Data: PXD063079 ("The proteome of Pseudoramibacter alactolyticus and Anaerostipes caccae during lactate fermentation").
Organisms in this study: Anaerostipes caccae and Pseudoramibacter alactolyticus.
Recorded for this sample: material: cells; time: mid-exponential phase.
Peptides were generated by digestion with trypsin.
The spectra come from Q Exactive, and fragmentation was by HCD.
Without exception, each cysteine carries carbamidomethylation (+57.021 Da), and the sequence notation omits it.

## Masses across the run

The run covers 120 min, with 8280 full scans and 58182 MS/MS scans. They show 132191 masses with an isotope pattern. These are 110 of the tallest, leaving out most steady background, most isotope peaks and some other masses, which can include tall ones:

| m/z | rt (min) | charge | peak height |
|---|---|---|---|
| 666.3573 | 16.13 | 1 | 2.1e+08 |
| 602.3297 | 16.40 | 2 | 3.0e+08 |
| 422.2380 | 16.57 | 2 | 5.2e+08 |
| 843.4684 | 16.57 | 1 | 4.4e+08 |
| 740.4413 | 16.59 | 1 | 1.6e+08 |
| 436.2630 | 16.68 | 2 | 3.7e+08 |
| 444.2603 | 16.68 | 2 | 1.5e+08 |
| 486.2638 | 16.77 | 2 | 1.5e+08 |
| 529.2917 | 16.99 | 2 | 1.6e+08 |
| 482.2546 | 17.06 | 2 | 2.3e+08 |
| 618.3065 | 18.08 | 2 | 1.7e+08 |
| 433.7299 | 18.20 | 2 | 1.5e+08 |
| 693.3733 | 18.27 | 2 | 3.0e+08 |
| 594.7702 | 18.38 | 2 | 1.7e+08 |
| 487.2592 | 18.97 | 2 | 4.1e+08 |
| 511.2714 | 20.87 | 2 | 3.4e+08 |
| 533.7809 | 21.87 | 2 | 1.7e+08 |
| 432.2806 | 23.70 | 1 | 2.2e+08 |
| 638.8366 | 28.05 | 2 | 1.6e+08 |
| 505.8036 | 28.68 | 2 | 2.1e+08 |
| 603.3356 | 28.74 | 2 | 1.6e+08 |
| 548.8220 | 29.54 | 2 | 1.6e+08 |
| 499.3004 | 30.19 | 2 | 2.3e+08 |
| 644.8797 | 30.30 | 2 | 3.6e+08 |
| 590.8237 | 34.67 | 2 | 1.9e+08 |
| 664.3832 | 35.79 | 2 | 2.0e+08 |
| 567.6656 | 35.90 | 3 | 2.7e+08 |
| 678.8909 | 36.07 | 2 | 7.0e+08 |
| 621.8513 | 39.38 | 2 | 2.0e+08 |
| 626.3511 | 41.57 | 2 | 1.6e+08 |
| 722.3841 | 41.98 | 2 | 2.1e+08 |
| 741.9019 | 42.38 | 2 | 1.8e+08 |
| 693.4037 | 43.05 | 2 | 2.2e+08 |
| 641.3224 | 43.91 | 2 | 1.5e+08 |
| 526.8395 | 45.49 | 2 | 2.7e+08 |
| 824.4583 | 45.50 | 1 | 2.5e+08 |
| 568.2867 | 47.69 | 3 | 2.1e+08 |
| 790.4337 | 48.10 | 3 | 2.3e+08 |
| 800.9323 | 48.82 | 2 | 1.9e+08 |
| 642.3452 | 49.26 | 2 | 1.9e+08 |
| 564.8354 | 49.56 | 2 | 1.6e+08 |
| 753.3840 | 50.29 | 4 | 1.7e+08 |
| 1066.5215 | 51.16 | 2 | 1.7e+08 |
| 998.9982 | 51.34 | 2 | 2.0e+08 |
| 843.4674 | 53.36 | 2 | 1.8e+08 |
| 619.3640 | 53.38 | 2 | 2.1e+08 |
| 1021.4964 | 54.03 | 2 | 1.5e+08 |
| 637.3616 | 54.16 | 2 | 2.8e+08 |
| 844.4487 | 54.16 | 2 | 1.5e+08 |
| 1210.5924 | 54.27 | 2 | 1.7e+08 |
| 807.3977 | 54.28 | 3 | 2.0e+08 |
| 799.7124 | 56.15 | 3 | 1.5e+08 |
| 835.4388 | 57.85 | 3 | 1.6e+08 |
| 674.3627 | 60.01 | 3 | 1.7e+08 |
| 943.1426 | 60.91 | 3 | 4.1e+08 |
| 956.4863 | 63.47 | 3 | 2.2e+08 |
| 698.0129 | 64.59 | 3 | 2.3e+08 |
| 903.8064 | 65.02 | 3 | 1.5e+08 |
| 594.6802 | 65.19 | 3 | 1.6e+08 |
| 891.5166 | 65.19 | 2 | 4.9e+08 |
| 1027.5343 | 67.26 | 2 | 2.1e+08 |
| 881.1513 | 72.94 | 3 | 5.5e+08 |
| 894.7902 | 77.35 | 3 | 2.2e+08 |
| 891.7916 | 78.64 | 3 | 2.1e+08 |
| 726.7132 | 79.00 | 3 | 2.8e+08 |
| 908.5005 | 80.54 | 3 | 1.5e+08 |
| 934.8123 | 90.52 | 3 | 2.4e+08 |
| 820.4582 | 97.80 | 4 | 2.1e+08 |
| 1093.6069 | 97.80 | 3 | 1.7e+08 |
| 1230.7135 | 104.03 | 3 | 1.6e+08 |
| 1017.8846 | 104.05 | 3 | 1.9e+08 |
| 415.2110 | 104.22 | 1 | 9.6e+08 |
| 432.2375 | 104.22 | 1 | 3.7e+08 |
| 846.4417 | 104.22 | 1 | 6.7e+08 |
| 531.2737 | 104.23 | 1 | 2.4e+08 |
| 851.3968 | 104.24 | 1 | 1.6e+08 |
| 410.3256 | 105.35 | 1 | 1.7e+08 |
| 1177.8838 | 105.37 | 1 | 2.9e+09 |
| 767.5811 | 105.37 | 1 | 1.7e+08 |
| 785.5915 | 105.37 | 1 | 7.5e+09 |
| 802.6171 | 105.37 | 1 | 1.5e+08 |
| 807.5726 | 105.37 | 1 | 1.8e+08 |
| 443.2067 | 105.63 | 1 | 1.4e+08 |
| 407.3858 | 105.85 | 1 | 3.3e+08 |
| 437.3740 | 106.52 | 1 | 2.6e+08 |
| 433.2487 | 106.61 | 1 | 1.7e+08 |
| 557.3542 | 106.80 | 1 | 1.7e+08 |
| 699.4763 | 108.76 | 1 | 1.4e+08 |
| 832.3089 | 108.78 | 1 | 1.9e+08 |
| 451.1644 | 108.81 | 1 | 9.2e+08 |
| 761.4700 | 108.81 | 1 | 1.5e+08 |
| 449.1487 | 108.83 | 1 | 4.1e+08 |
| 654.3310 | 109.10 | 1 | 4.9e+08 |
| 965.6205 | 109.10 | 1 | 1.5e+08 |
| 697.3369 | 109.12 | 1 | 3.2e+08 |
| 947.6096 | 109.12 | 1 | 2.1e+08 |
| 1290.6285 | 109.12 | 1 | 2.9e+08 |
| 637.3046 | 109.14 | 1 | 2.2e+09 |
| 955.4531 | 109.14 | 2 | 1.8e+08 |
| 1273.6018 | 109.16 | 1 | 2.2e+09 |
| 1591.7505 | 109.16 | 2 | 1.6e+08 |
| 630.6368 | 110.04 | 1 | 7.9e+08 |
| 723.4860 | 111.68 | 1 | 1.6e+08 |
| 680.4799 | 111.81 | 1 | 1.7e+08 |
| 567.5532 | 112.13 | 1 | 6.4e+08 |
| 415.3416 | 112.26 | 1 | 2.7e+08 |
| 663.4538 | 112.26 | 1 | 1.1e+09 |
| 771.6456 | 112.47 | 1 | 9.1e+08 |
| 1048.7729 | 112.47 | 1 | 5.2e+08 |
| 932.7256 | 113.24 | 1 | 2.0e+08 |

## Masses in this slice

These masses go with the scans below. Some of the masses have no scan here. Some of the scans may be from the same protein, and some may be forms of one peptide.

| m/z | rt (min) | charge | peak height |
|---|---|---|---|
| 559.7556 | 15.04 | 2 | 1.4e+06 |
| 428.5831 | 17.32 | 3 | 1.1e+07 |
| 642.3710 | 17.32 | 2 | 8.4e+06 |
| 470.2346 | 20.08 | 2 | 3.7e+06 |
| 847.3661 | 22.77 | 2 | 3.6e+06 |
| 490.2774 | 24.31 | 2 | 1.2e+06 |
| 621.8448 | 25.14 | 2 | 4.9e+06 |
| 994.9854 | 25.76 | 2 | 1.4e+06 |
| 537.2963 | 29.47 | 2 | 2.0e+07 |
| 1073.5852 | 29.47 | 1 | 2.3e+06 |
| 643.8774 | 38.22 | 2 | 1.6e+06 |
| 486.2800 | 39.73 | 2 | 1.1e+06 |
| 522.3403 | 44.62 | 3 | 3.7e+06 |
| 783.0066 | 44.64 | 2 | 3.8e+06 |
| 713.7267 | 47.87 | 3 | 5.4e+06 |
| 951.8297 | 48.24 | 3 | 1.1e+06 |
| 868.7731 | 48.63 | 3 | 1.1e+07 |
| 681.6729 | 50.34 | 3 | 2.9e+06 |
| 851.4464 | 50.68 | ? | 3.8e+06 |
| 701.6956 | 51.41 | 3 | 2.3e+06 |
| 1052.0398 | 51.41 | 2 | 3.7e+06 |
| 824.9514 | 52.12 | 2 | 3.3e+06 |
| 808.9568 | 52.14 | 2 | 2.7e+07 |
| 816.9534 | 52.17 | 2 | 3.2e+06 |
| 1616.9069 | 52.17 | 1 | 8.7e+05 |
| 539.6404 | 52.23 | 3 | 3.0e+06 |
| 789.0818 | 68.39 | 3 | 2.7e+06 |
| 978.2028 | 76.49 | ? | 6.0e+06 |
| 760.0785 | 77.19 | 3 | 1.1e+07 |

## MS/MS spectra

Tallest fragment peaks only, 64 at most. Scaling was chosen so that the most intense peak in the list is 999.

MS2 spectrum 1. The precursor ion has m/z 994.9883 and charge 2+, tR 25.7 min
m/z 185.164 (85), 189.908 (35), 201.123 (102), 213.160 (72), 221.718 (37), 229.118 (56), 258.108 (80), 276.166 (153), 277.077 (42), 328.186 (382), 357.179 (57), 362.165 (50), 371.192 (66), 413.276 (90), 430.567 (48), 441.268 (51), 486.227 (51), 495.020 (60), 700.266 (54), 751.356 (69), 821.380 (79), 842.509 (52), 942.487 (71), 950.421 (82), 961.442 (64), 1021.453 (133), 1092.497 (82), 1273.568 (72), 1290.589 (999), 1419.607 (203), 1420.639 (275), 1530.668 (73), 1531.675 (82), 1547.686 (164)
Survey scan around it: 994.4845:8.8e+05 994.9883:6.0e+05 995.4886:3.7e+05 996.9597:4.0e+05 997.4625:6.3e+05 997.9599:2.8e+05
Putative IDs: {"LVDIQEPTAAEASGQSDTR isolated at M+1": 0.99}
Protein: Ethanolamine utilization protein (HMP0721_1626, E6MI93)
What each peak is:
185.164	a2
201.123	internal DI-CO
213.160	b2
229.118	internal DI
258.108	internal QE
276.166	y2
328.186	b3
357.179	internal DIQ
371.192	internal IQE
413.276	a4
441.268	b4
821.380	y8
950.421	y9
1021.453	y10
1092.497	y11
1273.568	y13-NH3
1290.589	y13
1419.607	y14
1530.668	y15-NH3
1531.675	y15-NH3 M+1
1547.686	y15

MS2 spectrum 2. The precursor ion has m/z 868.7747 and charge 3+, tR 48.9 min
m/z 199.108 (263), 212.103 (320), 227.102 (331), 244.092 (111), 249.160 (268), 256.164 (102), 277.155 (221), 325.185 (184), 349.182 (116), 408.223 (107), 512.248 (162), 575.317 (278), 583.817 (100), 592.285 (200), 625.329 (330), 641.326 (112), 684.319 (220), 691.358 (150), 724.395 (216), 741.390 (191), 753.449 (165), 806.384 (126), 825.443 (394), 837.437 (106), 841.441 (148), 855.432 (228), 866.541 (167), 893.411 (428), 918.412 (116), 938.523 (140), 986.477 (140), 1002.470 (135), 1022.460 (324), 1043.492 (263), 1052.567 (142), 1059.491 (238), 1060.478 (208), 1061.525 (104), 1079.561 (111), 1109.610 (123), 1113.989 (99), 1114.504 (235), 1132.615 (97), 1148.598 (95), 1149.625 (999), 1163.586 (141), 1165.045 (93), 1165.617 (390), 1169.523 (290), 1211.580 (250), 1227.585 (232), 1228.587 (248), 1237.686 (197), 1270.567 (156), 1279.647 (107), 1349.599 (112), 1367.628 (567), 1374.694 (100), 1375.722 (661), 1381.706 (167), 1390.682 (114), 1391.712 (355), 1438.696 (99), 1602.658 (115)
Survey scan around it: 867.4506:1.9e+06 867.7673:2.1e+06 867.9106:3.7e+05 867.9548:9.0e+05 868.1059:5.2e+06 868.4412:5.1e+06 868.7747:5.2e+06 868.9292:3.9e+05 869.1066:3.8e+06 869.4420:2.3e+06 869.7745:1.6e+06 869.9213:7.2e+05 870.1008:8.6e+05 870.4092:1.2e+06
Putative IDs: {"KDLPSVLLGGEQPTFESDVMQASR": 0.90}
Protein: Ethanolamine utilization protein (HMP0721_1626, E6MI93)
What each peak is:
227.102	b2-NH3
244.092	internal GGE
592.285	y5
684.319	y12(2+)
691.358	y6
753.449	b7
806.384	y7
866.541	b8
893.411	y8
1022.460	y9
1109.610	b11
1163.586	b22-NH3(2+)
1169.523	y10
1237.686	b12
1270.567	y11
1349.599	y12-H2O
1367.628	y12

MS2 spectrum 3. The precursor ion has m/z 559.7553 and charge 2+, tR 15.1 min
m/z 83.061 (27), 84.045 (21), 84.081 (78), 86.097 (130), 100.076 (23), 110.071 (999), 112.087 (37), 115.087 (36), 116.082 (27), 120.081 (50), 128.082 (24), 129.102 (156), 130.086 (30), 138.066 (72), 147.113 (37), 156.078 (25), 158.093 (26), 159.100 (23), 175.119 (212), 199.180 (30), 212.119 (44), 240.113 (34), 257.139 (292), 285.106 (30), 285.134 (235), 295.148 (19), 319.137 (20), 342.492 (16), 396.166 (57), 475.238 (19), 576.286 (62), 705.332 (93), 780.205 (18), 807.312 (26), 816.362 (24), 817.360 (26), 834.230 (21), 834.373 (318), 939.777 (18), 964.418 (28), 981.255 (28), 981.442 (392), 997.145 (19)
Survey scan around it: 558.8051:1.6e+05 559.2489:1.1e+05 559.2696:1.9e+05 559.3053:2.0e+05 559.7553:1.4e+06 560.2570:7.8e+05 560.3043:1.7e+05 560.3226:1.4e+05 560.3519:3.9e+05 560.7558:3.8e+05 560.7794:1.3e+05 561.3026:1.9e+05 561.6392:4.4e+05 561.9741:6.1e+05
Putative IDs: {"HFEETYHR": 0.99}
Protein: Ethanolamine utilization protein (HMP0721_1626, E6MI93)
What each peak is:
84.045	imm(E-H2O)
110.071	imm(H)
112.087	imm(R-NH3)
120.081	imm(F)
158.093	y1-NH3
175.119	y1
257.139	a2
285.134	b2
295.148	y2-NH3
396.166	b3-H2O
475.238	y3
576.286	y4
705.332	y5
816.362	y6-H2O
834.373	y6
964.418	y7-NH3
981.442	y7

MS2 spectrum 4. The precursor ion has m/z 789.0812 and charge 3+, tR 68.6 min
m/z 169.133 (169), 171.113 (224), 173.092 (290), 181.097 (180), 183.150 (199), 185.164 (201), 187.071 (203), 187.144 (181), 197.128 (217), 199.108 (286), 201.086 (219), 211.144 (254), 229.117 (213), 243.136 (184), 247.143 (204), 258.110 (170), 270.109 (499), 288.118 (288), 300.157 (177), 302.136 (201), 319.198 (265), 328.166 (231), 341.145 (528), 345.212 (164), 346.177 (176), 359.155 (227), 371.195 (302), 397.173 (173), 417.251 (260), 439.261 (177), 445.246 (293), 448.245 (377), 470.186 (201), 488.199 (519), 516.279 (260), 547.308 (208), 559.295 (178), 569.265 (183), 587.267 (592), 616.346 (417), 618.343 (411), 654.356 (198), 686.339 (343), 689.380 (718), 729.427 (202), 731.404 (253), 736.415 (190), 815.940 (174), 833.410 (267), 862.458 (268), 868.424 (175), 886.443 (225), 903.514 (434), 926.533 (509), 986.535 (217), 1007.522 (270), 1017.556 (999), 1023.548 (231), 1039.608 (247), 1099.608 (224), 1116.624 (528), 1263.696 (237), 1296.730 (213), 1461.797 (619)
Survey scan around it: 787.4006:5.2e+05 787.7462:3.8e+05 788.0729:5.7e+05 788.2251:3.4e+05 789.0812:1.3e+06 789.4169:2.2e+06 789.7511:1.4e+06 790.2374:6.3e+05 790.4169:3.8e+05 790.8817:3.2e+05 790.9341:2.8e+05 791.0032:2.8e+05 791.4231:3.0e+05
Putative IDs: {"DATAEVVFAPTFVNLTAAVEATK": 0.99}
Protein: Triosephosphate isomerase (tpiA, E6MEK9)
What each peak is:
171.113	internal AV
173.092	internal AT
181.097	internal PT-H2O
187.071	b2
199.108	internal PT
201.086	internal AE
229.117	internal EV
247.143	internal VF
270.109	b3-H2O
288.118	b3
300.157	internal AEV
302.136	internal TAE
319.198	y3
328.166	internal PTF-H2O
341.145	b4-H2O
346.177	internal PTF
359.155	b4
371.195	internal AAVE
417.251	internal VVFA
445.246	internal PTFV
448.245	y4
470.186	b5-H2O
488.199	b5
547.308	y5
587.267	b6
618.343	y6
686.339	b7
689.380	y7
731.404	y14(2+)
833.410	b8
903.514	y9
1017.556	y10
1099.608	y11-NH3
1116.624	y11
1263.696	y12
1461.797	y14

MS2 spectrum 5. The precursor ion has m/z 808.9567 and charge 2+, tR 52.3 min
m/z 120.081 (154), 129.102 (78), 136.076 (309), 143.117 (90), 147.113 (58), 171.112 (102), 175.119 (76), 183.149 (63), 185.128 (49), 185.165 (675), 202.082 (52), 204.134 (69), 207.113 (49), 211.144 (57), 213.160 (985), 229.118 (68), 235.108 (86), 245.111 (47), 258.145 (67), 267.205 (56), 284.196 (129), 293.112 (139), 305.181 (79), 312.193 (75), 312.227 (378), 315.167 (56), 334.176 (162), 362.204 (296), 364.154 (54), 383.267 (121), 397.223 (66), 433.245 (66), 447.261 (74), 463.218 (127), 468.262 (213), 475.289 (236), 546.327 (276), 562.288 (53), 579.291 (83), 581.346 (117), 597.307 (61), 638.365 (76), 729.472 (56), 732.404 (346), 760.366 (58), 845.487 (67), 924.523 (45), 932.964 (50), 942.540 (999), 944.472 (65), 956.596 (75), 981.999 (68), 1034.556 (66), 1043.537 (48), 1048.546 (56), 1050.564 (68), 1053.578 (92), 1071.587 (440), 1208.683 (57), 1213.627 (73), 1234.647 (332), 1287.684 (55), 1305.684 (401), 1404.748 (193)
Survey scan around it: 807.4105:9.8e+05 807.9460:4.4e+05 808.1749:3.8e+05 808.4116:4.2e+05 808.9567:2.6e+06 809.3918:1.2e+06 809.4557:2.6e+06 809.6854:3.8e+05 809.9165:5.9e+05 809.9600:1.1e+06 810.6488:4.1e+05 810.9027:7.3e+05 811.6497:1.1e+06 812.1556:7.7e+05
Putative IDs: {"VIVAYEPIWAIGTGK": 0.99}
Protein: Triosephosphate isomerase (tpiA, E6MEK9)
What each peak is:
129.102	y1-H2O
136.076	imm(Y)
143.117	internal VA-CO
147.113	y1
171.112	internal VA
183.149	internal PI-CO
185.128	internal AI
185.165	a2
204.134	y2
207.113	internal AY-CO
211.144	internal PI
213.160	b2
235.108	internal AY
284.196	internal IVA
293.112	internal YE
305.181	y3
312.227	b3
334.176	internal VAY
362.204	y4
383.267	b4
397.223	internal PIW
447.261	internal IVAY
463.218	internal VAYE
468.262	internal PIWA
475.289	y5
546.327	b5
581.346	internal PIWAI
638.365	internal PIWAIG
732.404	y7
845.487	y8
924.523	y9-H2O
942.540	y9
1053.578	b9-H2O
1071.587	b9
1234.647	y11
1287.684	y12-H2O
1305.684	y12
1404.748	y13

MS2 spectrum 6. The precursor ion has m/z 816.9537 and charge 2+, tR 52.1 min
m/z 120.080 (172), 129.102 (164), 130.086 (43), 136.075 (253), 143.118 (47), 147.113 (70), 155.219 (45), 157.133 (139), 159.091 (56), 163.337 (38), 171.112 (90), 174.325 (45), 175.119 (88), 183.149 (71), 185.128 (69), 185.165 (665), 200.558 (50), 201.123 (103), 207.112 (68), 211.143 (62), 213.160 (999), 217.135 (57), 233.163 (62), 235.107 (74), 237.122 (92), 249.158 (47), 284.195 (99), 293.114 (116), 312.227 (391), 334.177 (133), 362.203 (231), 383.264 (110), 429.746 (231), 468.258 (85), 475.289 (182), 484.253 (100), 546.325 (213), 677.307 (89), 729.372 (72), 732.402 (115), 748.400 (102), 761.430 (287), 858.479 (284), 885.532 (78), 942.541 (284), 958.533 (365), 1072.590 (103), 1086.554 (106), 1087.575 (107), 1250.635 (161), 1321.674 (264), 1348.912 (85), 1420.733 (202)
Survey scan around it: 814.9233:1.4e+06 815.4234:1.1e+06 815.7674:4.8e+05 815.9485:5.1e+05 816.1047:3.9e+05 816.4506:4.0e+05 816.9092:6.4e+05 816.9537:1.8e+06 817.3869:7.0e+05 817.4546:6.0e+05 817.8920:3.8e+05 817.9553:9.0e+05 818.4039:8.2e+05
Putative IDs: {"VIVAYEPIW[+15.9949]AIGTGK": 0.45, "VIVAYEP[+15.9949]IWAIGTGK": 0.30}
Protein: Triosephosphate isomerase (tpiA, E6MEK9), if the peptide is right
What each peak is for the first candidate:
129.102	y1-H2O
130.086	y1-NH3
136.075	imm(Y)
143.118	internal VA-CO
147.113	y1
157.133	internal AI-CO
159.091	imm(W)
171.112	internal VA
183.149	internal PI-CO
185.128	internal AI
185.165	a2
207.112	internal AY-CO
211.143	internal PI
213.160	b2
235.107	internal AY
284.195	internal IVA
293.114	internal YE
312.227	b3
334.177	internal VAY
362.203	y4
383.264	b4
475.289	y5
484.253	internal PIW[+15.9949]A
546.325	b5
748.400	y7
958.533	y9
1087.575	b9
1250.635	y11
1321.674	y12
1420.733	y13

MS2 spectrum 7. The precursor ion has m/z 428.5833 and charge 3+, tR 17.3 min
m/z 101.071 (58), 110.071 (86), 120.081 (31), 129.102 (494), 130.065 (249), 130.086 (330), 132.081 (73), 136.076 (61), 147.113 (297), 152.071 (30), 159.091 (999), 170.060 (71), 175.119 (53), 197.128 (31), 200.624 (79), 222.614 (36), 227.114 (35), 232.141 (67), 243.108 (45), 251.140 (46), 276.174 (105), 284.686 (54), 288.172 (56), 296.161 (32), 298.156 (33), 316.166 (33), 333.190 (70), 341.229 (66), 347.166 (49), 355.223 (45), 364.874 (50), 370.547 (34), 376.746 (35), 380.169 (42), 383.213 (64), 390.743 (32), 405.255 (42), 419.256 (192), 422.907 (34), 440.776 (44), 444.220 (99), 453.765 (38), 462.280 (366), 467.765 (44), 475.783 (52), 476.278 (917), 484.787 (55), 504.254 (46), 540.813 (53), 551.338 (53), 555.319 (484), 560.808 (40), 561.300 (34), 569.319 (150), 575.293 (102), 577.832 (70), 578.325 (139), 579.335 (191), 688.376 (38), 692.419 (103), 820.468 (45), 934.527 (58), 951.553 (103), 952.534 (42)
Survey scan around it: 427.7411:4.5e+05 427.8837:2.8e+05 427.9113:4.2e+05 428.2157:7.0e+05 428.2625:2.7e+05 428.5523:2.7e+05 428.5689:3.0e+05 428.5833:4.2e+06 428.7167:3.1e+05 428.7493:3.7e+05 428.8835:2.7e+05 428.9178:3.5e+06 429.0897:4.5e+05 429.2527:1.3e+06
Putative IDs: {"SRRPVIAGNWK": 0.99}
Protein: Triosephosphate isomerase (tpiA, E6MEK9)
What each peak is:
129.102	y1-H2O
130.086	y1-NH3
147.113	y1
159.091	imm(W)
197.128	internal PV
200.624	b3(2+)
227.114	b2-NH3
243.108	internal AGN
316.166	y2-NH3
333.190	y2
355.223	b6(2+)
383.213	b3-NH3
390.743	b7(2+)
419.256	b8(2+)
422.907	precursor-NH3(3+)
467.765	b9-NH3(2+)
476.278	b9(2+)
504.254	y4
560.808	b10-NH3(2+)
569.319	b10(2+)
575.293	y5
579.335	b5-NH3
688.376	y6
692.419	b6-NH3
820.468	b8-NH3
934.527	b9-NH3
951.553	b9

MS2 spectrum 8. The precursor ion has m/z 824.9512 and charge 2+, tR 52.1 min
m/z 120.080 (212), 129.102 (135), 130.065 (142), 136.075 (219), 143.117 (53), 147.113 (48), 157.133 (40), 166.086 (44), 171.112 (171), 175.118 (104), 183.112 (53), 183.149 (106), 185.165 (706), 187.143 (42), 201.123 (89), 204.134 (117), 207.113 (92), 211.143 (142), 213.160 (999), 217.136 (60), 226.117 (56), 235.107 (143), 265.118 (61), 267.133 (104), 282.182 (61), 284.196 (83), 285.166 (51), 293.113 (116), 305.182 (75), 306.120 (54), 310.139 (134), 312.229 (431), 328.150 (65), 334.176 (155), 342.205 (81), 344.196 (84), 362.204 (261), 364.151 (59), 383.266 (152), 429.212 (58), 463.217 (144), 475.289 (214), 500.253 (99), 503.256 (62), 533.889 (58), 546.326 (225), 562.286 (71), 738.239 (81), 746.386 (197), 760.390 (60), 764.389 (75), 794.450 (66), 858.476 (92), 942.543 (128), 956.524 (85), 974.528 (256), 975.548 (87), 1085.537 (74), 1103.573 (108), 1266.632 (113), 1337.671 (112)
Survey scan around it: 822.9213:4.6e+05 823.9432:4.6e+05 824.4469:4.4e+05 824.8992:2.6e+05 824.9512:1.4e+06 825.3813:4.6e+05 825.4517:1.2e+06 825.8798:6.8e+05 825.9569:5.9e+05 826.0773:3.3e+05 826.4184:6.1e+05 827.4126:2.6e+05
Compared with scan 5, the neutral mass is about 31.99 Da heavier. Recurring here: that scan's b3, b4, b5, y1, y2, y3, y4 and y5. Moved by the same mass: scan 5's b9 to 1103.573, y7 to 764.389, y9 to 974.528, y11 to 1266.632, y12 to 1337.671.
Putative IDs: {"VIVAYEPIW[+31.9898]AIGTGK": 0.90}
Protein: Triosephosphate isomerase (tpiA, E6MEK9)
What each peak is:
129.102	y1-H2O
136.075	imm(Y)
143.117	internal VA-CO
147.113	y1
171.112	internal VA
183.149	internal PI-CO
185.165	a2
204.134	y2
207.113	internal AY-CO
211.143	internal PI
213.160	b2
235.107	internal AY
265.118	internal YE-CO
284.196	internal IVA
293.113	internal YE
305.182	y3
312.229	b3
334.176	internal VAY
344.196	y4-H2O
362.204	y4
364.151	internal AYE
383.266	b4
429.212	internal PIW[+31.9898]
463.217	internal VAYE
475.289	y5
500.253	internal PIW[+31.9898]A
546.326	b5
746.386	y7-H2O
764.389	y7
956.524	y9-H2O
974.528	y9
1103.573	b9
1266.632	y11
1337.671	y12

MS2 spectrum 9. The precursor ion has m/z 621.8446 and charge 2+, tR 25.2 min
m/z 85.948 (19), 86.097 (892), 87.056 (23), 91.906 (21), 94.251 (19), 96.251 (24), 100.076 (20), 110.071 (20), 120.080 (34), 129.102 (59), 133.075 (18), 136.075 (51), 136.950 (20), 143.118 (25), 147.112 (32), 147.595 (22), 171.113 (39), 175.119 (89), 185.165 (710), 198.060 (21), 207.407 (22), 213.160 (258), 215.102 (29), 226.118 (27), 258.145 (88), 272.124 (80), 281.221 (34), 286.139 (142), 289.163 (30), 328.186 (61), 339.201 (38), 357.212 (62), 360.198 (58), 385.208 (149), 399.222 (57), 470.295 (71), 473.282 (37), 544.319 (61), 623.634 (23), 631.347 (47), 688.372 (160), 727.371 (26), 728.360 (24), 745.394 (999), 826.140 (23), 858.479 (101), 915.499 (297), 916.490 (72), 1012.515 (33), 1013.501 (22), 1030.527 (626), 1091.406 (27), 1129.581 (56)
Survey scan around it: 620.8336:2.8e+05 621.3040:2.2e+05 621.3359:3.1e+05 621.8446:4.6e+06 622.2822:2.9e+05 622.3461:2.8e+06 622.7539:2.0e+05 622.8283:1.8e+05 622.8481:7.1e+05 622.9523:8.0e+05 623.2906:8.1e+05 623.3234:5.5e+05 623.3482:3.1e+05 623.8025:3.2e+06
Putative IDs: {"IVDGIGGSALANR": 0.99}
Protein: Ethanolamine utilization protein (HMP0721_1626, E6MI93)
What each peak is:
86.097	imm(L/I)
87.056	imm(N)
143.118	internal GI-CO
171.113	internal GI
175.119	y1
185.165	a2
213.160	b2
215.102	internal VD
272.124	internal VDG
286.139	internal DGI
289.163	y2
328.186	b3
357.212	a4
360.198	y3
385.208	b4
473.282	y4
544.319	y5
631.347	y6
688.372	y7
728.360	y8-NH3
745.394	y8
858.479	y9
915.499	y10
1012.515	y11-H2O
1013.501	y11-NH3
1030.527	y11

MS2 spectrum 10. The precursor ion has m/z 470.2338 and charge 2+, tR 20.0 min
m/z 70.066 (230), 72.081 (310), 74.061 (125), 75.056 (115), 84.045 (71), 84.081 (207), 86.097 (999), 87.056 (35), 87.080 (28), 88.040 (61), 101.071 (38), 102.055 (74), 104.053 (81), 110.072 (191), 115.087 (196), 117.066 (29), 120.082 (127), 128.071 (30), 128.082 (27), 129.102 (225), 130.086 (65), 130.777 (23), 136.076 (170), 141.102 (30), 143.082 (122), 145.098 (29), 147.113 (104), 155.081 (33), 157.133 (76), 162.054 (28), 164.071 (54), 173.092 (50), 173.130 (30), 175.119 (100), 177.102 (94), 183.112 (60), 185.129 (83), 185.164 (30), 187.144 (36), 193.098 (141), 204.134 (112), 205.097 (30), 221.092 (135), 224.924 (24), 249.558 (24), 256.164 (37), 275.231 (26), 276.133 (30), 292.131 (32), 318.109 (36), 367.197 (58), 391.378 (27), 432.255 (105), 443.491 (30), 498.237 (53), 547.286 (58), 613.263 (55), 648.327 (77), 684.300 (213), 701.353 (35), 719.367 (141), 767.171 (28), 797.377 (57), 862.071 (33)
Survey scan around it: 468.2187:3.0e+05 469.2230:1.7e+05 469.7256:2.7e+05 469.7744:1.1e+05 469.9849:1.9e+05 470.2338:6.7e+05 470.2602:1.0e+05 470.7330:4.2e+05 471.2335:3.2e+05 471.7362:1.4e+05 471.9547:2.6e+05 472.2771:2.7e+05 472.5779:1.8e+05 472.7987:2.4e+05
Putative IDs: {"AAIADMYGK": 0.99}
Protein: Triosephosphate isomerase (tpiA, E6MEK9)
What each peak is:
84.081	imm(K-NH3)
86.097	imm(L/I)
88.040	imm(D)
104.053	imm(M)
115.087	a2
129.102	y1-H2O
130.086	y1-NH3
136.076	imm(Y)
143.082	b2
147.113	y1
204.134	y2
256.164	b3
318.109	internal ADM
367.197	y3
498.237	y4
613.263	y5
684.300	y6
797.377	y7

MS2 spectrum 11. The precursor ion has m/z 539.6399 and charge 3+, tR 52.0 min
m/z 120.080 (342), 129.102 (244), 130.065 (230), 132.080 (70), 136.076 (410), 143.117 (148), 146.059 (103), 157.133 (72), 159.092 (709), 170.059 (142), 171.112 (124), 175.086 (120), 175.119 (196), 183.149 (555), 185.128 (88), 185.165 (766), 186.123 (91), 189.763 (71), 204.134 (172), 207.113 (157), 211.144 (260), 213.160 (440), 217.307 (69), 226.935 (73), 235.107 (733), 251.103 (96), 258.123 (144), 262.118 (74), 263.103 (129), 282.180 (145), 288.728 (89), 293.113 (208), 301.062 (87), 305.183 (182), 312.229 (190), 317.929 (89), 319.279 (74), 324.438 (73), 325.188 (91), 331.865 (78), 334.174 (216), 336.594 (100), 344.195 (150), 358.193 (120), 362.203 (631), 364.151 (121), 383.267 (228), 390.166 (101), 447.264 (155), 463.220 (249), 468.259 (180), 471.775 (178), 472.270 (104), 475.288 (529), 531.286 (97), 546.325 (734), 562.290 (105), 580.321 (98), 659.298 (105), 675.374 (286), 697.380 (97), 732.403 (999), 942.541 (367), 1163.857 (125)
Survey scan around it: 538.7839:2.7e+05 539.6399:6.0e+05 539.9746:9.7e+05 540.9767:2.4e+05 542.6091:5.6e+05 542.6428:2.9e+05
Same neutral mass as scan 5, at another charge and at about the same time. Recurring here: that scan's b4, b5, y2, y3, y4, y5, y7 and y9.
Putative IDs: {"VIVAYEPIWAIGTGK": 0.99}
Protein: Triosephosphate isomerase (tpiA, E6MEK9)
What each peak is:
129.102	y1-H2O
136.076	imm(Y)
143.117	internal VA-CO
157.133	internal AI-CO
159.092	imm(W)
171.112	internal VA
183.149	internal PI-CO
185.128	internal AI
185.165	a2
186.123	y2-H2O
204.134	y2
207.113	internal AY-CO
211.144	internal PI
213.160	b2
235.107	internal AY
258.123	internal WA
293.113	internal YE
305.183	y3
312.229	b3
334.174	internal VAY
344.195	y4-H2O
358.193	y7-NH3(2+)
362.203	y4
364.151	internal AYE
383.267	b4
390.166	internal YEP
447.264	internal IVAY
463.220	internal VAYE
468.259	internal PIWA
471.775	y9(2+)
475.288	y5
546.325	b5
675.374	b6
732.403	y7
942.541	y9

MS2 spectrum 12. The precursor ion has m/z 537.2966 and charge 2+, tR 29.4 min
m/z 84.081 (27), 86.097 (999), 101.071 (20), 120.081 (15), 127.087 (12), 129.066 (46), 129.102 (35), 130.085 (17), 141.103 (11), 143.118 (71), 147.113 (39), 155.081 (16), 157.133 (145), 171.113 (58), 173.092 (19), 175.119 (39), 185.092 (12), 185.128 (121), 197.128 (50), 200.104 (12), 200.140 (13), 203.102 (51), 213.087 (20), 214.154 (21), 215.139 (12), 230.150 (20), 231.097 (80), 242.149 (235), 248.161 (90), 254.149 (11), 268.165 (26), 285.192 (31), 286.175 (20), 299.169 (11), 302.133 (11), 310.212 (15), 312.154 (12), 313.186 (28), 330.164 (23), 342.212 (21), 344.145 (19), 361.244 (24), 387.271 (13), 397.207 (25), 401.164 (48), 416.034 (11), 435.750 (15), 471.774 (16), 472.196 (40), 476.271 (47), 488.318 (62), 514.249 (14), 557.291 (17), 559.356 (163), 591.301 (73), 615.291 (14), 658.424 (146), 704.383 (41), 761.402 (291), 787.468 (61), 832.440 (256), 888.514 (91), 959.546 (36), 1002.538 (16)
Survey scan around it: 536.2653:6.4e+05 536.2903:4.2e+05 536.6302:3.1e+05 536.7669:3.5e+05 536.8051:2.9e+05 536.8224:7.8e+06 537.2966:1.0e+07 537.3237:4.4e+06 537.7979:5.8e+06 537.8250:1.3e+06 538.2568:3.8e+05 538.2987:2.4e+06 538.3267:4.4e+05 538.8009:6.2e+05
Putative IDs: {"AGLAGIDDITK": 0.99}
Protein: Triosephosphate isomerase (tpiA, E6MEK9)
What each peak is:
84.081	imm(K-NH3)
86.097	imm(L/I)
101.071	a2
129.066	b2
129.102	y1-H2O
130.085	y1-NH3
143.118	internal GL-CO
147.113	y1
171.113	internal GL
197.128	internal IT-H2O
214.154	a3
215.139	internal IT
230.150	y2-H2O
242.149	b3
248.161	y2
285.192	a4
299.169	internal GLAG
312.154	internal DIT-H2O
313.186	b4
330.164	internal DIT
344.145	internal IDD
361.244	y3
401.164	internal GIDD
476.271	y4
591.301	y5
704.383	y6
761.402	y7
832.440	y8
1002.538	y10
Probably co-isolated: LATEVATVLR [z=2] - y1 175.119, b2 185.128, b3 286.175, y3 387.271, y4 488.318, y5 559.356, y6 658.424, y7 787.468, y8 888.514, y9 959.546

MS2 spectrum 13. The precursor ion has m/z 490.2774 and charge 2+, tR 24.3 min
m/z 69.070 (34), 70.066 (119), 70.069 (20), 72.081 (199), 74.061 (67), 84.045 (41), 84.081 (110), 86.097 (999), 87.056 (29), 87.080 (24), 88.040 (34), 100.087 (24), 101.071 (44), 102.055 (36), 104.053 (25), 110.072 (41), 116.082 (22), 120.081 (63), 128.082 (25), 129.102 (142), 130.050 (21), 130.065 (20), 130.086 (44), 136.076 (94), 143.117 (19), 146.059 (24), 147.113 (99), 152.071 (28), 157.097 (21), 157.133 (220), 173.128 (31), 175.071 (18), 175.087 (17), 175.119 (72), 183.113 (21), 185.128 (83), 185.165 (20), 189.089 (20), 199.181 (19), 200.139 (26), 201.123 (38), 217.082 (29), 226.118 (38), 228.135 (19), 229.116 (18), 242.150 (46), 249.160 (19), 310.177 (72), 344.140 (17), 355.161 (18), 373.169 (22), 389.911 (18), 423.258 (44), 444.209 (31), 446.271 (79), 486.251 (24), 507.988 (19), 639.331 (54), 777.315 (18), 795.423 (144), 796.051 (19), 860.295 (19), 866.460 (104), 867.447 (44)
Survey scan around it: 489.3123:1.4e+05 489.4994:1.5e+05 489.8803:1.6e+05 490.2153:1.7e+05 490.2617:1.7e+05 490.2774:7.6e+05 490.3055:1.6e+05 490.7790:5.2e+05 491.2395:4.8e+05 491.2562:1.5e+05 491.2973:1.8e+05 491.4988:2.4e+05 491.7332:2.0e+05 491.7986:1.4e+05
Putative IDs: {"IAGVSEIYK": 0.99}
Protein: Histidinol dehydrogenase (hisD, E6MGI4)
What each peak is:
72.081	imm(V)
84.045	imm(E-H2O)
84.081	imm(K-NH3)
86.097	imm(L/I)
102.055	imm(E)
129.102	y1-H2O
130.086	y1-NH3
136.076	imm(Y)
147.113	y1
157.097	internal GV
157.133	a2
185.128	b2
189.089	internal SE-CO
217.082	internal SE
228.135	internal AGV
242.150	b3
310.177	y2
373.169	internal GVSE
423.258	y3
639.331	y5
795.423	y7
866.460	y8

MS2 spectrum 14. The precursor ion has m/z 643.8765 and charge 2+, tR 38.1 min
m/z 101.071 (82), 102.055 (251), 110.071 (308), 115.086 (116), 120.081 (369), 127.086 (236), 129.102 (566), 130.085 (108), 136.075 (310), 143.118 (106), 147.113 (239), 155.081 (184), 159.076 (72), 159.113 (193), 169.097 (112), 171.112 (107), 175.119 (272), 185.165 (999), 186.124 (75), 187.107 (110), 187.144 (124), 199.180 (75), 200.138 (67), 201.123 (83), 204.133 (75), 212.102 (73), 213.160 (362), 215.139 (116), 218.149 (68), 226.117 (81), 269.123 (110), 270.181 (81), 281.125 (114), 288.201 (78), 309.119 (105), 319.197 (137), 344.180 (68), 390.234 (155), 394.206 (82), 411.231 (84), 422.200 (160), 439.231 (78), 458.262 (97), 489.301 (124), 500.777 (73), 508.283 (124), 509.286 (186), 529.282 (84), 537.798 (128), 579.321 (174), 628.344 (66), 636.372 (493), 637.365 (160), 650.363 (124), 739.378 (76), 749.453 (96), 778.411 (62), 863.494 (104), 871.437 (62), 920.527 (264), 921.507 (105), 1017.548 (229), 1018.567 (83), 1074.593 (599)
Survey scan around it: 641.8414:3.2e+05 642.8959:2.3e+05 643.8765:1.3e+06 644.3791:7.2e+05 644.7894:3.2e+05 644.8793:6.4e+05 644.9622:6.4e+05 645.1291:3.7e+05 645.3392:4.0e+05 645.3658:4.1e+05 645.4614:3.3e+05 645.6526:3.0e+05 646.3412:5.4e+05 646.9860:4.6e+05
Putative IDs: {"IVGPGNIFVATAK": 0.99}
Protein: Histidinol dehydrogenase (hisD, E6MGI4)
What each peak is:
120.081	imm(F)
127.086	internal GP-CO
129.102	y1-H2O
130.085	y1-NH3
143.118	internal VA-CO
147.113	y1
155.081	internal GP
171.112	internal VA
185.165	a2
200.138	y2-H2O
201.123	y2-NH3
212.102	internal GPG
213.160	b2
218.149	y2
269.123	internal PGN
270.181	b3
319.197	y3
390.234	y4
489.301	y5
500.777	y10-NH3(2+)
509.286	y10(2+)
529.282	y11-NH3(2+)
537.798	y11(2+)
628.344	internal PGNIFV
636.372	y6
749.453	y7
863.494	y8
920.527	y9
1074.593	y11

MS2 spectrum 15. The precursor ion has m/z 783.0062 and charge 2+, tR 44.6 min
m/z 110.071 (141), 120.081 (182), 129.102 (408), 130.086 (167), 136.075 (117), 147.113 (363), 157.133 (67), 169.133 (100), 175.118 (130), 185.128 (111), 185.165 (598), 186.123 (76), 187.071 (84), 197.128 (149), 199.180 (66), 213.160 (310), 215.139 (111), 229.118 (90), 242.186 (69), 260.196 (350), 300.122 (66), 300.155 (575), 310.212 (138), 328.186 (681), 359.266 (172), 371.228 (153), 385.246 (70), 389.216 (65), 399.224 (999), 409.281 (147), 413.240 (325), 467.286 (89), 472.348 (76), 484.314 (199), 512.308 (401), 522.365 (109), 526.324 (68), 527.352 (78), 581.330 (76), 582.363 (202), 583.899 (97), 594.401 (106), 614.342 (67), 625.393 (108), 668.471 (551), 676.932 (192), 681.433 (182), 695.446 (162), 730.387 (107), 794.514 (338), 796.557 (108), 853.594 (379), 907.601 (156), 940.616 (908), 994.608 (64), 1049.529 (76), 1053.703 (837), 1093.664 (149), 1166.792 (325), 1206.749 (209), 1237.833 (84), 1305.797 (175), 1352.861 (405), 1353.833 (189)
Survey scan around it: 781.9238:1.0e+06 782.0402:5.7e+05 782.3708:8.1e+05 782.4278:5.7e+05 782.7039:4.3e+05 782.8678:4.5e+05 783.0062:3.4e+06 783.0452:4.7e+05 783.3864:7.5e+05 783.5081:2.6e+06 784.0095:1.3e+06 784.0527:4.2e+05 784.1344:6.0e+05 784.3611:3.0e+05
Putative IDs: {"VIDALLSGKPVIVLK": 0.99}
Protein: Ethanolamine utilization protein (HMP0721_1626, E6MI93)
What each peak is:
129.102	y1-H2O
130.086	y1-NH3
147.113	y1
157.133	internal AL-CO
169.133	internal PV-CO
185.128	internal AL
185.165	a2
186.123	internal GK
187.071	internal DA
197.128	internal PV
213.160	b2
229.118	internal ID
242.186	y2-H2O
260.196	y2
300.155	internal IDA
310.212	internal PVI
328.186	b3
359.266	y3
371.228	a4
385.246	internal ALLS
399.224	b4
409.281	internal PVIV
413.240	internal IDAL
472.348	y4
484.314	a5
512.308	b5
522.365	internal PVIVL
527.352	y10(2+)
583.899	y11(2+)
625.393	b6
668.471	y6
676.932	y13(2+)
796.557	y7
853.594	y8
940.616	y9
994.608	b10
1053.703	y10
1093.664	b11
1166.792	y11
1206.749	b12
1237.833	y12
1305.797	b13
1352.861	y13

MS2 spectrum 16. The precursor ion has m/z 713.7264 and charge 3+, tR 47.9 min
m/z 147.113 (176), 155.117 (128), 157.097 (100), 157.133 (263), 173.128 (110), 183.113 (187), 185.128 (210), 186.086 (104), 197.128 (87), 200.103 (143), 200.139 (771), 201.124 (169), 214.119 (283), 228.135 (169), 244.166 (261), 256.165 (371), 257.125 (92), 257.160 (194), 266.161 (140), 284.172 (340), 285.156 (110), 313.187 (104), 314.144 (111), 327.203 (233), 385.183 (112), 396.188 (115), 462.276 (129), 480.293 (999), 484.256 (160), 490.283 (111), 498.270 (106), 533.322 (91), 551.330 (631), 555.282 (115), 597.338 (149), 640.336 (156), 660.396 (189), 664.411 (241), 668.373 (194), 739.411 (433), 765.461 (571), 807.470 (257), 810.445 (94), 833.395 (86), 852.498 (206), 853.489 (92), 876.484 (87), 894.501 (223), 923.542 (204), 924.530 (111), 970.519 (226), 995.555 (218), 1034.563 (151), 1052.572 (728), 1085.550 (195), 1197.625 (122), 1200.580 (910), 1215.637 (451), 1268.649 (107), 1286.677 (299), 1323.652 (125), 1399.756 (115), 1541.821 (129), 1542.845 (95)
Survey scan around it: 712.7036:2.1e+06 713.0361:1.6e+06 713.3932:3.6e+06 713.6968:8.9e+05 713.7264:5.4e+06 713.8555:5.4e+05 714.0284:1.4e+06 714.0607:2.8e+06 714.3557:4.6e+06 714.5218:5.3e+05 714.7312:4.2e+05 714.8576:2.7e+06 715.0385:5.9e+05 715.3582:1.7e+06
Putative IDs: {"VGGAQAIAALAYGTETIAPVHK isolated at M+1": 0.99}
Protein: Histidinol dehydrogenase (hisD, E6MGI4)
What each peak is:
147.113	y1
157.097	b2
157.133	internal AI-CO
185.128	internal AI
186.086	internal GGA
197.128	internal PV
200.103	internal AQ
214.119	b3
256.165	internal AIA
257.125	internal GAQ
257.160	a4
266.161	y2-H2O
284.172	y2
285.156	b4
313.187	internal QAI
314.144	internal GGAQ
327.203	internal AIAA
396.188	b5-NH3
480.293	y4
484.256	b6
551.330	y5
597.338	b7
664.411	y6
668.373	b8
739.411	b9
765.461	y7
852.498	b10
876.484	y8-H2O
894.501	y8
995.555	y9
1034.563	y10-H2O
1052.572	y10
1197.625	y11-H2O
1215.637	y11
1286.677	y12
1399.756	y13
1541.821	y15

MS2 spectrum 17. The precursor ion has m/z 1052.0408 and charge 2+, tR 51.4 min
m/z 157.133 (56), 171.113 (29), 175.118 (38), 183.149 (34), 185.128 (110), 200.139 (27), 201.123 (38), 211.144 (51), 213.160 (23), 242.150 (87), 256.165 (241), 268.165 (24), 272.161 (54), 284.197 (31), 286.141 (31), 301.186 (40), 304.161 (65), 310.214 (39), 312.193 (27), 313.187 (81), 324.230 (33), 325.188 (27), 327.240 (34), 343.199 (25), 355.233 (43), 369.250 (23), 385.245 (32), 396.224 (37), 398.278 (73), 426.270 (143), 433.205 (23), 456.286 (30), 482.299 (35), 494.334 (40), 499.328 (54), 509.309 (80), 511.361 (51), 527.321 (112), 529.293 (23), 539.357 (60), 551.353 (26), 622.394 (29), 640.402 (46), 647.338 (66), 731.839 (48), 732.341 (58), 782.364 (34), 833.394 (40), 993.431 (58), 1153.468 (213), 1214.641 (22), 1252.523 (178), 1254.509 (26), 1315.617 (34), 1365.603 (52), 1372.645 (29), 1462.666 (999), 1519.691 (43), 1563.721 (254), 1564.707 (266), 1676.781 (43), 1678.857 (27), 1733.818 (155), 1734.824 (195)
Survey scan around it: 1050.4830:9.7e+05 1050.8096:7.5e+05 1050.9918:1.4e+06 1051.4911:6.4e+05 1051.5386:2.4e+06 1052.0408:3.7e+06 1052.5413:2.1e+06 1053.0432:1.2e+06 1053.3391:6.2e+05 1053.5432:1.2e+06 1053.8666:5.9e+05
Putative IDs: {"ALALGLTPIVCCGETLEER isolated at M+1": 0.99}
Protein: Triosephosphate isomerase (tpiA, E6MEK9)
What each peak is:
157.133	a2
171.113	internal LG
175.118	y1
183.149	internal PI-CO
185.128	b2
211.144	internal PI
213.160	internal IV
242.150	internal ALG
256.165	b3
272.161	internal GLT
284.197	internal LGL
304.161	y2
310.214	internal PIV
312.193	internal LTP
355.233	internal LALG
369.250	b4
385.245	internal LGLT
398.278	a5
426.270	b5
433.205	y3
511.361	a6
539.357	b6
622.394	b7-H2O
640.402	b7
647.338	y5
731.839	y12(2+)
732.341	y12(2+) M+1
782.364	y13(2+)
833.394	y7
993.431	y8
1153.468	y9
1252.523	y10
1365.603	y11
1462.666	y12
1563.721	y13
1676.781	y14
1733.818	y15
1734.824	y15 M+1

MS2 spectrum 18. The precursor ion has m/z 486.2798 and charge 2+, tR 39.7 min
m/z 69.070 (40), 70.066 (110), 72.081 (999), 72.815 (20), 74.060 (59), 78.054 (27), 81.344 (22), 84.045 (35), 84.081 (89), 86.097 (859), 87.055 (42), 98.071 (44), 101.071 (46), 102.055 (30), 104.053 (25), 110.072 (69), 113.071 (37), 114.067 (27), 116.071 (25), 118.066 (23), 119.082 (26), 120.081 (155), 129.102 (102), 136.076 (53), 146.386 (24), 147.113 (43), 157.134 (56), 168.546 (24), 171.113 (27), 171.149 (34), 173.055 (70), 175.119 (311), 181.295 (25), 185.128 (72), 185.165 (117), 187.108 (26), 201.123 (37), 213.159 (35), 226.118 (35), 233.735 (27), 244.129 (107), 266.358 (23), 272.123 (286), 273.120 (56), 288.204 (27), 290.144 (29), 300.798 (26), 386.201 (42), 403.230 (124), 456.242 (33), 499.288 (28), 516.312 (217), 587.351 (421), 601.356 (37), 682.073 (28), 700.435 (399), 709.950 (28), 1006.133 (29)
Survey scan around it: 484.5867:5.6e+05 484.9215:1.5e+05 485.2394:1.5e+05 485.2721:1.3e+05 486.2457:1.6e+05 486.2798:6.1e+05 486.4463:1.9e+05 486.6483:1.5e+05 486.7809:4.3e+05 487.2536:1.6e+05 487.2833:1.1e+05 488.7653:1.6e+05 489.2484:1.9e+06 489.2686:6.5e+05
Putative IDs: {"DGVLAIIDR": 0.99}
Protein: Histidinol dehydrogenase (hisD, E6MGI4)
What each peak is:
72.081	imm(V)
86.097	imm(L/I)
157.134	internal LA-CO
173.055	b2
175.119	y1
185.128	internal LA
185.165	internal VL-CO
213.159	internal VL
244.129	a3
272.123	b3
273.120	y2-NH3
290.144	y2
386.201	y3-NH3
403.230	y3
456.242	b5
499.288	y4-NH3
516.312	y4
587.351	y5
700.435	y6

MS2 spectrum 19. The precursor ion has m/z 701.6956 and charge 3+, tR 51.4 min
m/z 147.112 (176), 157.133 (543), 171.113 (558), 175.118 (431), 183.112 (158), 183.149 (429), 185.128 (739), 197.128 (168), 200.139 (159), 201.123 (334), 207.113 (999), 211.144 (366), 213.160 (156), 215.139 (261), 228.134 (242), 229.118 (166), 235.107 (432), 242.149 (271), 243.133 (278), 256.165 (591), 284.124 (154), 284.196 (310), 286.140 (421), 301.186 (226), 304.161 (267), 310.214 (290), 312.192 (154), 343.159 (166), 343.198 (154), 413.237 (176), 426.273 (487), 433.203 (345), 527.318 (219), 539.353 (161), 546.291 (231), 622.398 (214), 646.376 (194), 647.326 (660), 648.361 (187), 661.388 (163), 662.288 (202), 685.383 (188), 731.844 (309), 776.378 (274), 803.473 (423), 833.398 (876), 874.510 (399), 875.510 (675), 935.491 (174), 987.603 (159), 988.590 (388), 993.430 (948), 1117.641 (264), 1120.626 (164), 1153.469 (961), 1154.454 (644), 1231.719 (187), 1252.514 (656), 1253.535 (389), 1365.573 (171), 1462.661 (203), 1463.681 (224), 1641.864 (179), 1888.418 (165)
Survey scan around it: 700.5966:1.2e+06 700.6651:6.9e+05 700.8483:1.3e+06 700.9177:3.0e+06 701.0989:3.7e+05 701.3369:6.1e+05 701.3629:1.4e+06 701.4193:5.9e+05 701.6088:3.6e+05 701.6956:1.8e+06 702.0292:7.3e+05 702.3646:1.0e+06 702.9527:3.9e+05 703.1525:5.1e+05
Putative IDs: {"ALALGLTPIVCCGETLEER isolated at M+1": 0.99}
Protein: Triosephosphate isomerase (tpiA, E6MEK9)
What each peak is:
157.133	a2
171.113	internal LG
175.118	y1
183.149	internal PI-CO
185.128	b2
197.128	internal LT-H2O
211.144	internal PI
213.160	internal IV
215.139	internal LT
242.149	internal ALG
243.133	internal LE
256.165	b3
284.196	internal LGL
304.161	y2
310.214	internal PIV
312.192	internal LTP
426.273	b5
433.203	y3
539.353	b6
546.291	y4
622.398	b7-H2O
647.326	y5
731.844	y12(2+)
776.378	y6
833.398	y7
993.430	y8
1153.469	y9
1252.514	y10
1462.661	y12

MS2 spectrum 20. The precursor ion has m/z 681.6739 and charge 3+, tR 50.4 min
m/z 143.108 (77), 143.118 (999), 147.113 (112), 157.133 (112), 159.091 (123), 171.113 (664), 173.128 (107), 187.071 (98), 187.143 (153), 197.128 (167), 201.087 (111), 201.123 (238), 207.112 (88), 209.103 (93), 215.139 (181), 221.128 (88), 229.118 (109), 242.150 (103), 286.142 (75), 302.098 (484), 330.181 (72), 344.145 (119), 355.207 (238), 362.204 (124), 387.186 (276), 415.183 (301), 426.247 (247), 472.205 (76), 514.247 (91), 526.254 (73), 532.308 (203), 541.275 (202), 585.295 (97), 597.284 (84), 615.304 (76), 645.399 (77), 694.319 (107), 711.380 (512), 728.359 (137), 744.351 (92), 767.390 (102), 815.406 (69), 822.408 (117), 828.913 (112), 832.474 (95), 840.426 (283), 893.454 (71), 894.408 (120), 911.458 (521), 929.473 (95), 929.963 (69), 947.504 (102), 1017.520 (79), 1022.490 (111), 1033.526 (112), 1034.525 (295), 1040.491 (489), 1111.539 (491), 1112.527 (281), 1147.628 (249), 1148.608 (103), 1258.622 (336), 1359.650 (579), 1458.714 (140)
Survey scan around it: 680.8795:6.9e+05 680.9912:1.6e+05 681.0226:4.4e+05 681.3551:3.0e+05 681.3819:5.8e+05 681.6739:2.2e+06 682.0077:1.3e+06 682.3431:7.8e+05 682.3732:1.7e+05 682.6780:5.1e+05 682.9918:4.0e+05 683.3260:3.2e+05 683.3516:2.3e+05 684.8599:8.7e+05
Putative IDs: {"AVADDIVTFAEAEGLDAHAK": 0.99}
Protein: Histidinol dehydrogenase (hisD, E6MGI4)
What each peak is:
143.118	a2
147.113	y1
171.113	b2
187.071	internal AD
201.087	internal AE
201.123	y2-NH3
209.103	internal AH
229.118	internal DI
242.150	b3
286.142	internal VAD
302.098	internal ADD
344.145	internal DDI
355.207	y3
415.183	internal ADDI
426.247	y4
472.205	b5
541.275	y5
585.295	b6
711.380	y7
767.390	b8-H2O
822.408	y8-H2O
840.426	y8
893.454	y9-H2O
911.458	y9
1022.490	y10-H2O
1040.491	y10
1111.539	y11
1258.622	y12
1359.650	y13
1458.714	y14

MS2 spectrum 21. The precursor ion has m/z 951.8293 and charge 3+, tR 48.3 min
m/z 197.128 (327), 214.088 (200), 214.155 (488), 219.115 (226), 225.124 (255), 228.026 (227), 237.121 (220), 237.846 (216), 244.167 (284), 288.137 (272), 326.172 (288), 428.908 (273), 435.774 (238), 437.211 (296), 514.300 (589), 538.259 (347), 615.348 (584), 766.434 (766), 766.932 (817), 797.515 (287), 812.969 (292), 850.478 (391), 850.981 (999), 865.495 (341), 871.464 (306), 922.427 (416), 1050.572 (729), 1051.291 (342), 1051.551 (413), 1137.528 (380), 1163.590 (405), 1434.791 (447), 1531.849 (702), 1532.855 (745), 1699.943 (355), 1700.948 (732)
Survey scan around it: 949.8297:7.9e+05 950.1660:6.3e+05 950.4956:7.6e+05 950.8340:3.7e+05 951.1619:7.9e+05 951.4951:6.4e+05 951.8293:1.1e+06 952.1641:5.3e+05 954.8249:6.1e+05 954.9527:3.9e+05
Putative IDs: {"QLETTWTYEPAPGITLGQHITPIER isolated at M+2": 0.90}
Protein: Histidinol dehydrogenase (hisD, E6MGI4)
What each peak is:
214.155	a2
225.124	b2-NH3
514.300	y4
615.348	y5
766.434	y14(2+)
766.932	y14(2+) M+1
850.478	y16(2+)
850.981	y16(2+) M+1
865.495	y7
1050.572	y9
1434.791	y13
1531.849	y14
1532.855	y14 M+1
1699.943	y16
1700.948	y16 M+1

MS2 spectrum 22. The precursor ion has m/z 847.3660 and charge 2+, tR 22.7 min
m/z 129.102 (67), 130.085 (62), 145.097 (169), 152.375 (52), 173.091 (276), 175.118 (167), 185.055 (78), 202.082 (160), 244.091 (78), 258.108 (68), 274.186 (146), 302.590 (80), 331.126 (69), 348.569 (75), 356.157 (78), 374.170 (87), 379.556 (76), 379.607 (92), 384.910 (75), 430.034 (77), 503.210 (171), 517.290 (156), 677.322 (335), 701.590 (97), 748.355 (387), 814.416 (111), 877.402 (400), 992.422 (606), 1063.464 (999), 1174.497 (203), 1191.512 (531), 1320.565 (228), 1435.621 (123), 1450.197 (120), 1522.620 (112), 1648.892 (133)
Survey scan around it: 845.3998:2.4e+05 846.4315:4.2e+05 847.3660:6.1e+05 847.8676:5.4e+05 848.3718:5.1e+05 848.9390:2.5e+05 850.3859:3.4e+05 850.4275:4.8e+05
Putative IDs: {"TASNEQADEACGWVR": 0.99}
Protein: Triosephosphate isomerase (tpiA, E6MEK9)
What each peak is:
145.097	a2
173.091	b2
175.118	y1
202.082	internal SN
244.091	internal NE
258.108	internal EQ
274.186	y2
331.126	internal SNE
356.157	b4-H2O
374.170	b4
503.210	b5
517.290	y4
677.322	y5
748.355	y6
877.402	y7
992.422	y8
1063.464	y9
1174.497	y10-NH3
1191.512	y10
1320.565	y11

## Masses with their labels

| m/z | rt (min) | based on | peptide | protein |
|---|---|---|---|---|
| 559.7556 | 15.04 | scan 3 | HFEETYHR | Ethanolamine utilization protein (E6MI93) |
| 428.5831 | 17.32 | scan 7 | SRRPVIAGNWK | tpiA |
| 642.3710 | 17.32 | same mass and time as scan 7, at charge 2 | SRRPVIAGNWK | tpiA |
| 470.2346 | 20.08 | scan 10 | AAIADMYGK | tpiA |
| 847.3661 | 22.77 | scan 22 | TASNEQADEACGWVR | tpiA |
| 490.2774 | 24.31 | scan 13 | IAGVSEIYK | hisD |
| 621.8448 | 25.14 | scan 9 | IVDGIGGSALANR | Ethanolamine utilization protein (E6MI93) |
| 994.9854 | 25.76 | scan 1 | LVDIQEPTAAEASGQSDTR isolated at M+1 | Ethanolamine utilization protein (E6MI93) |
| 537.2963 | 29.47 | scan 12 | AGLAGIDDITK | tpiA |
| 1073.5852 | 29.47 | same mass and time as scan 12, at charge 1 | AGLAGIDDITK | tpiA |
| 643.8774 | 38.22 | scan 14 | IVGPGNIFVATAK | hisD |
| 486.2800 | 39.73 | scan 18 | DGVLAIIDR | hisD |
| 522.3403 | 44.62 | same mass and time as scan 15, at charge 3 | VIDALLSGKPVIVLK | Ethanolamine utilization protein (E6MI93) |
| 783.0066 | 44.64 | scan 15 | VIDALLSGKPVIVLK | Ethanolamine utilization protein (E6MI93) |
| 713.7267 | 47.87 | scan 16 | VGGAQAIAALAYGTETIAPVHK isolated at M+1 | hisD |
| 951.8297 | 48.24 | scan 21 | QLETTWTYEPAPGITLGQHITPIER isolated at M+2 | hisD |
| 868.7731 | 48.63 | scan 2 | KDLPSVLLGGEQPTFESDVMQASR | Ethanolamine utilization protein (E6MI93) |
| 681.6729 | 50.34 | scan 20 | AVADDIVTFAEAEGLDAHAK | hisD |
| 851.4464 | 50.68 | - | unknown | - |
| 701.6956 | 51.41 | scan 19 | ALALGLTPIVCCGETLEER isolated at M+1 | tpiA |
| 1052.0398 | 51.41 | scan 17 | ALALGLTPIVCCGETLEER isolated at M+1 | tpiA |
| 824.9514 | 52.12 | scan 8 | VIVAYEPIW[+31.9898]AIGTGK | tpiA |
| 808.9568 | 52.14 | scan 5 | VIVAYEPIWAIGTGK | tpiA |
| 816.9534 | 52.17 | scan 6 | VIVAYEPIW[+15.9949]AIGTGK (only a guess) | tpiA, if the peptide is right |
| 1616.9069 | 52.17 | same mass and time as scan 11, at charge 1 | VIVAYEPIWAIGTGK | tpiA |
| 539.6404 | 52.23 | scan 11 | VIVAYEPIWAIGTGK | tpiA |
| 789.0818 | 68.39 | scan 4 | DATAEVVFAPTFVNLTAAVEATK | tpiA |
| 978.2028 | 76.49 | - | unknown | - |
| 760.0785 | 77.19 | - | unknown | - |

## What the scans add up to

- Scans 1, 2, 3, 9 and 15: 5 peptides of Ethanolamine utilization protein (HMP0721_1626, E6MI93). These scans cover residues 28-46, 98-125, 144-151 and 163-186 of its 265 residues.
- Scans 4, 5, 7, 8, 10, 11, 12, 17, 19 and 22: 7 peptides of Triosephosphate isomerase (tpiA, E6MEK9). These scans cover residues 2-12, 33-55, 116-134 and 149-198 of its 248 residues. Scan 6 may belong here too.
- Scans 13, 14, 16, 18, 20 and 21: 6 peptides of Histidinol dehydrogenase (hisD, E6MGI4). These scans cover residues 29-37, 97-121, 174-217 and 400-419 of its 429 residues.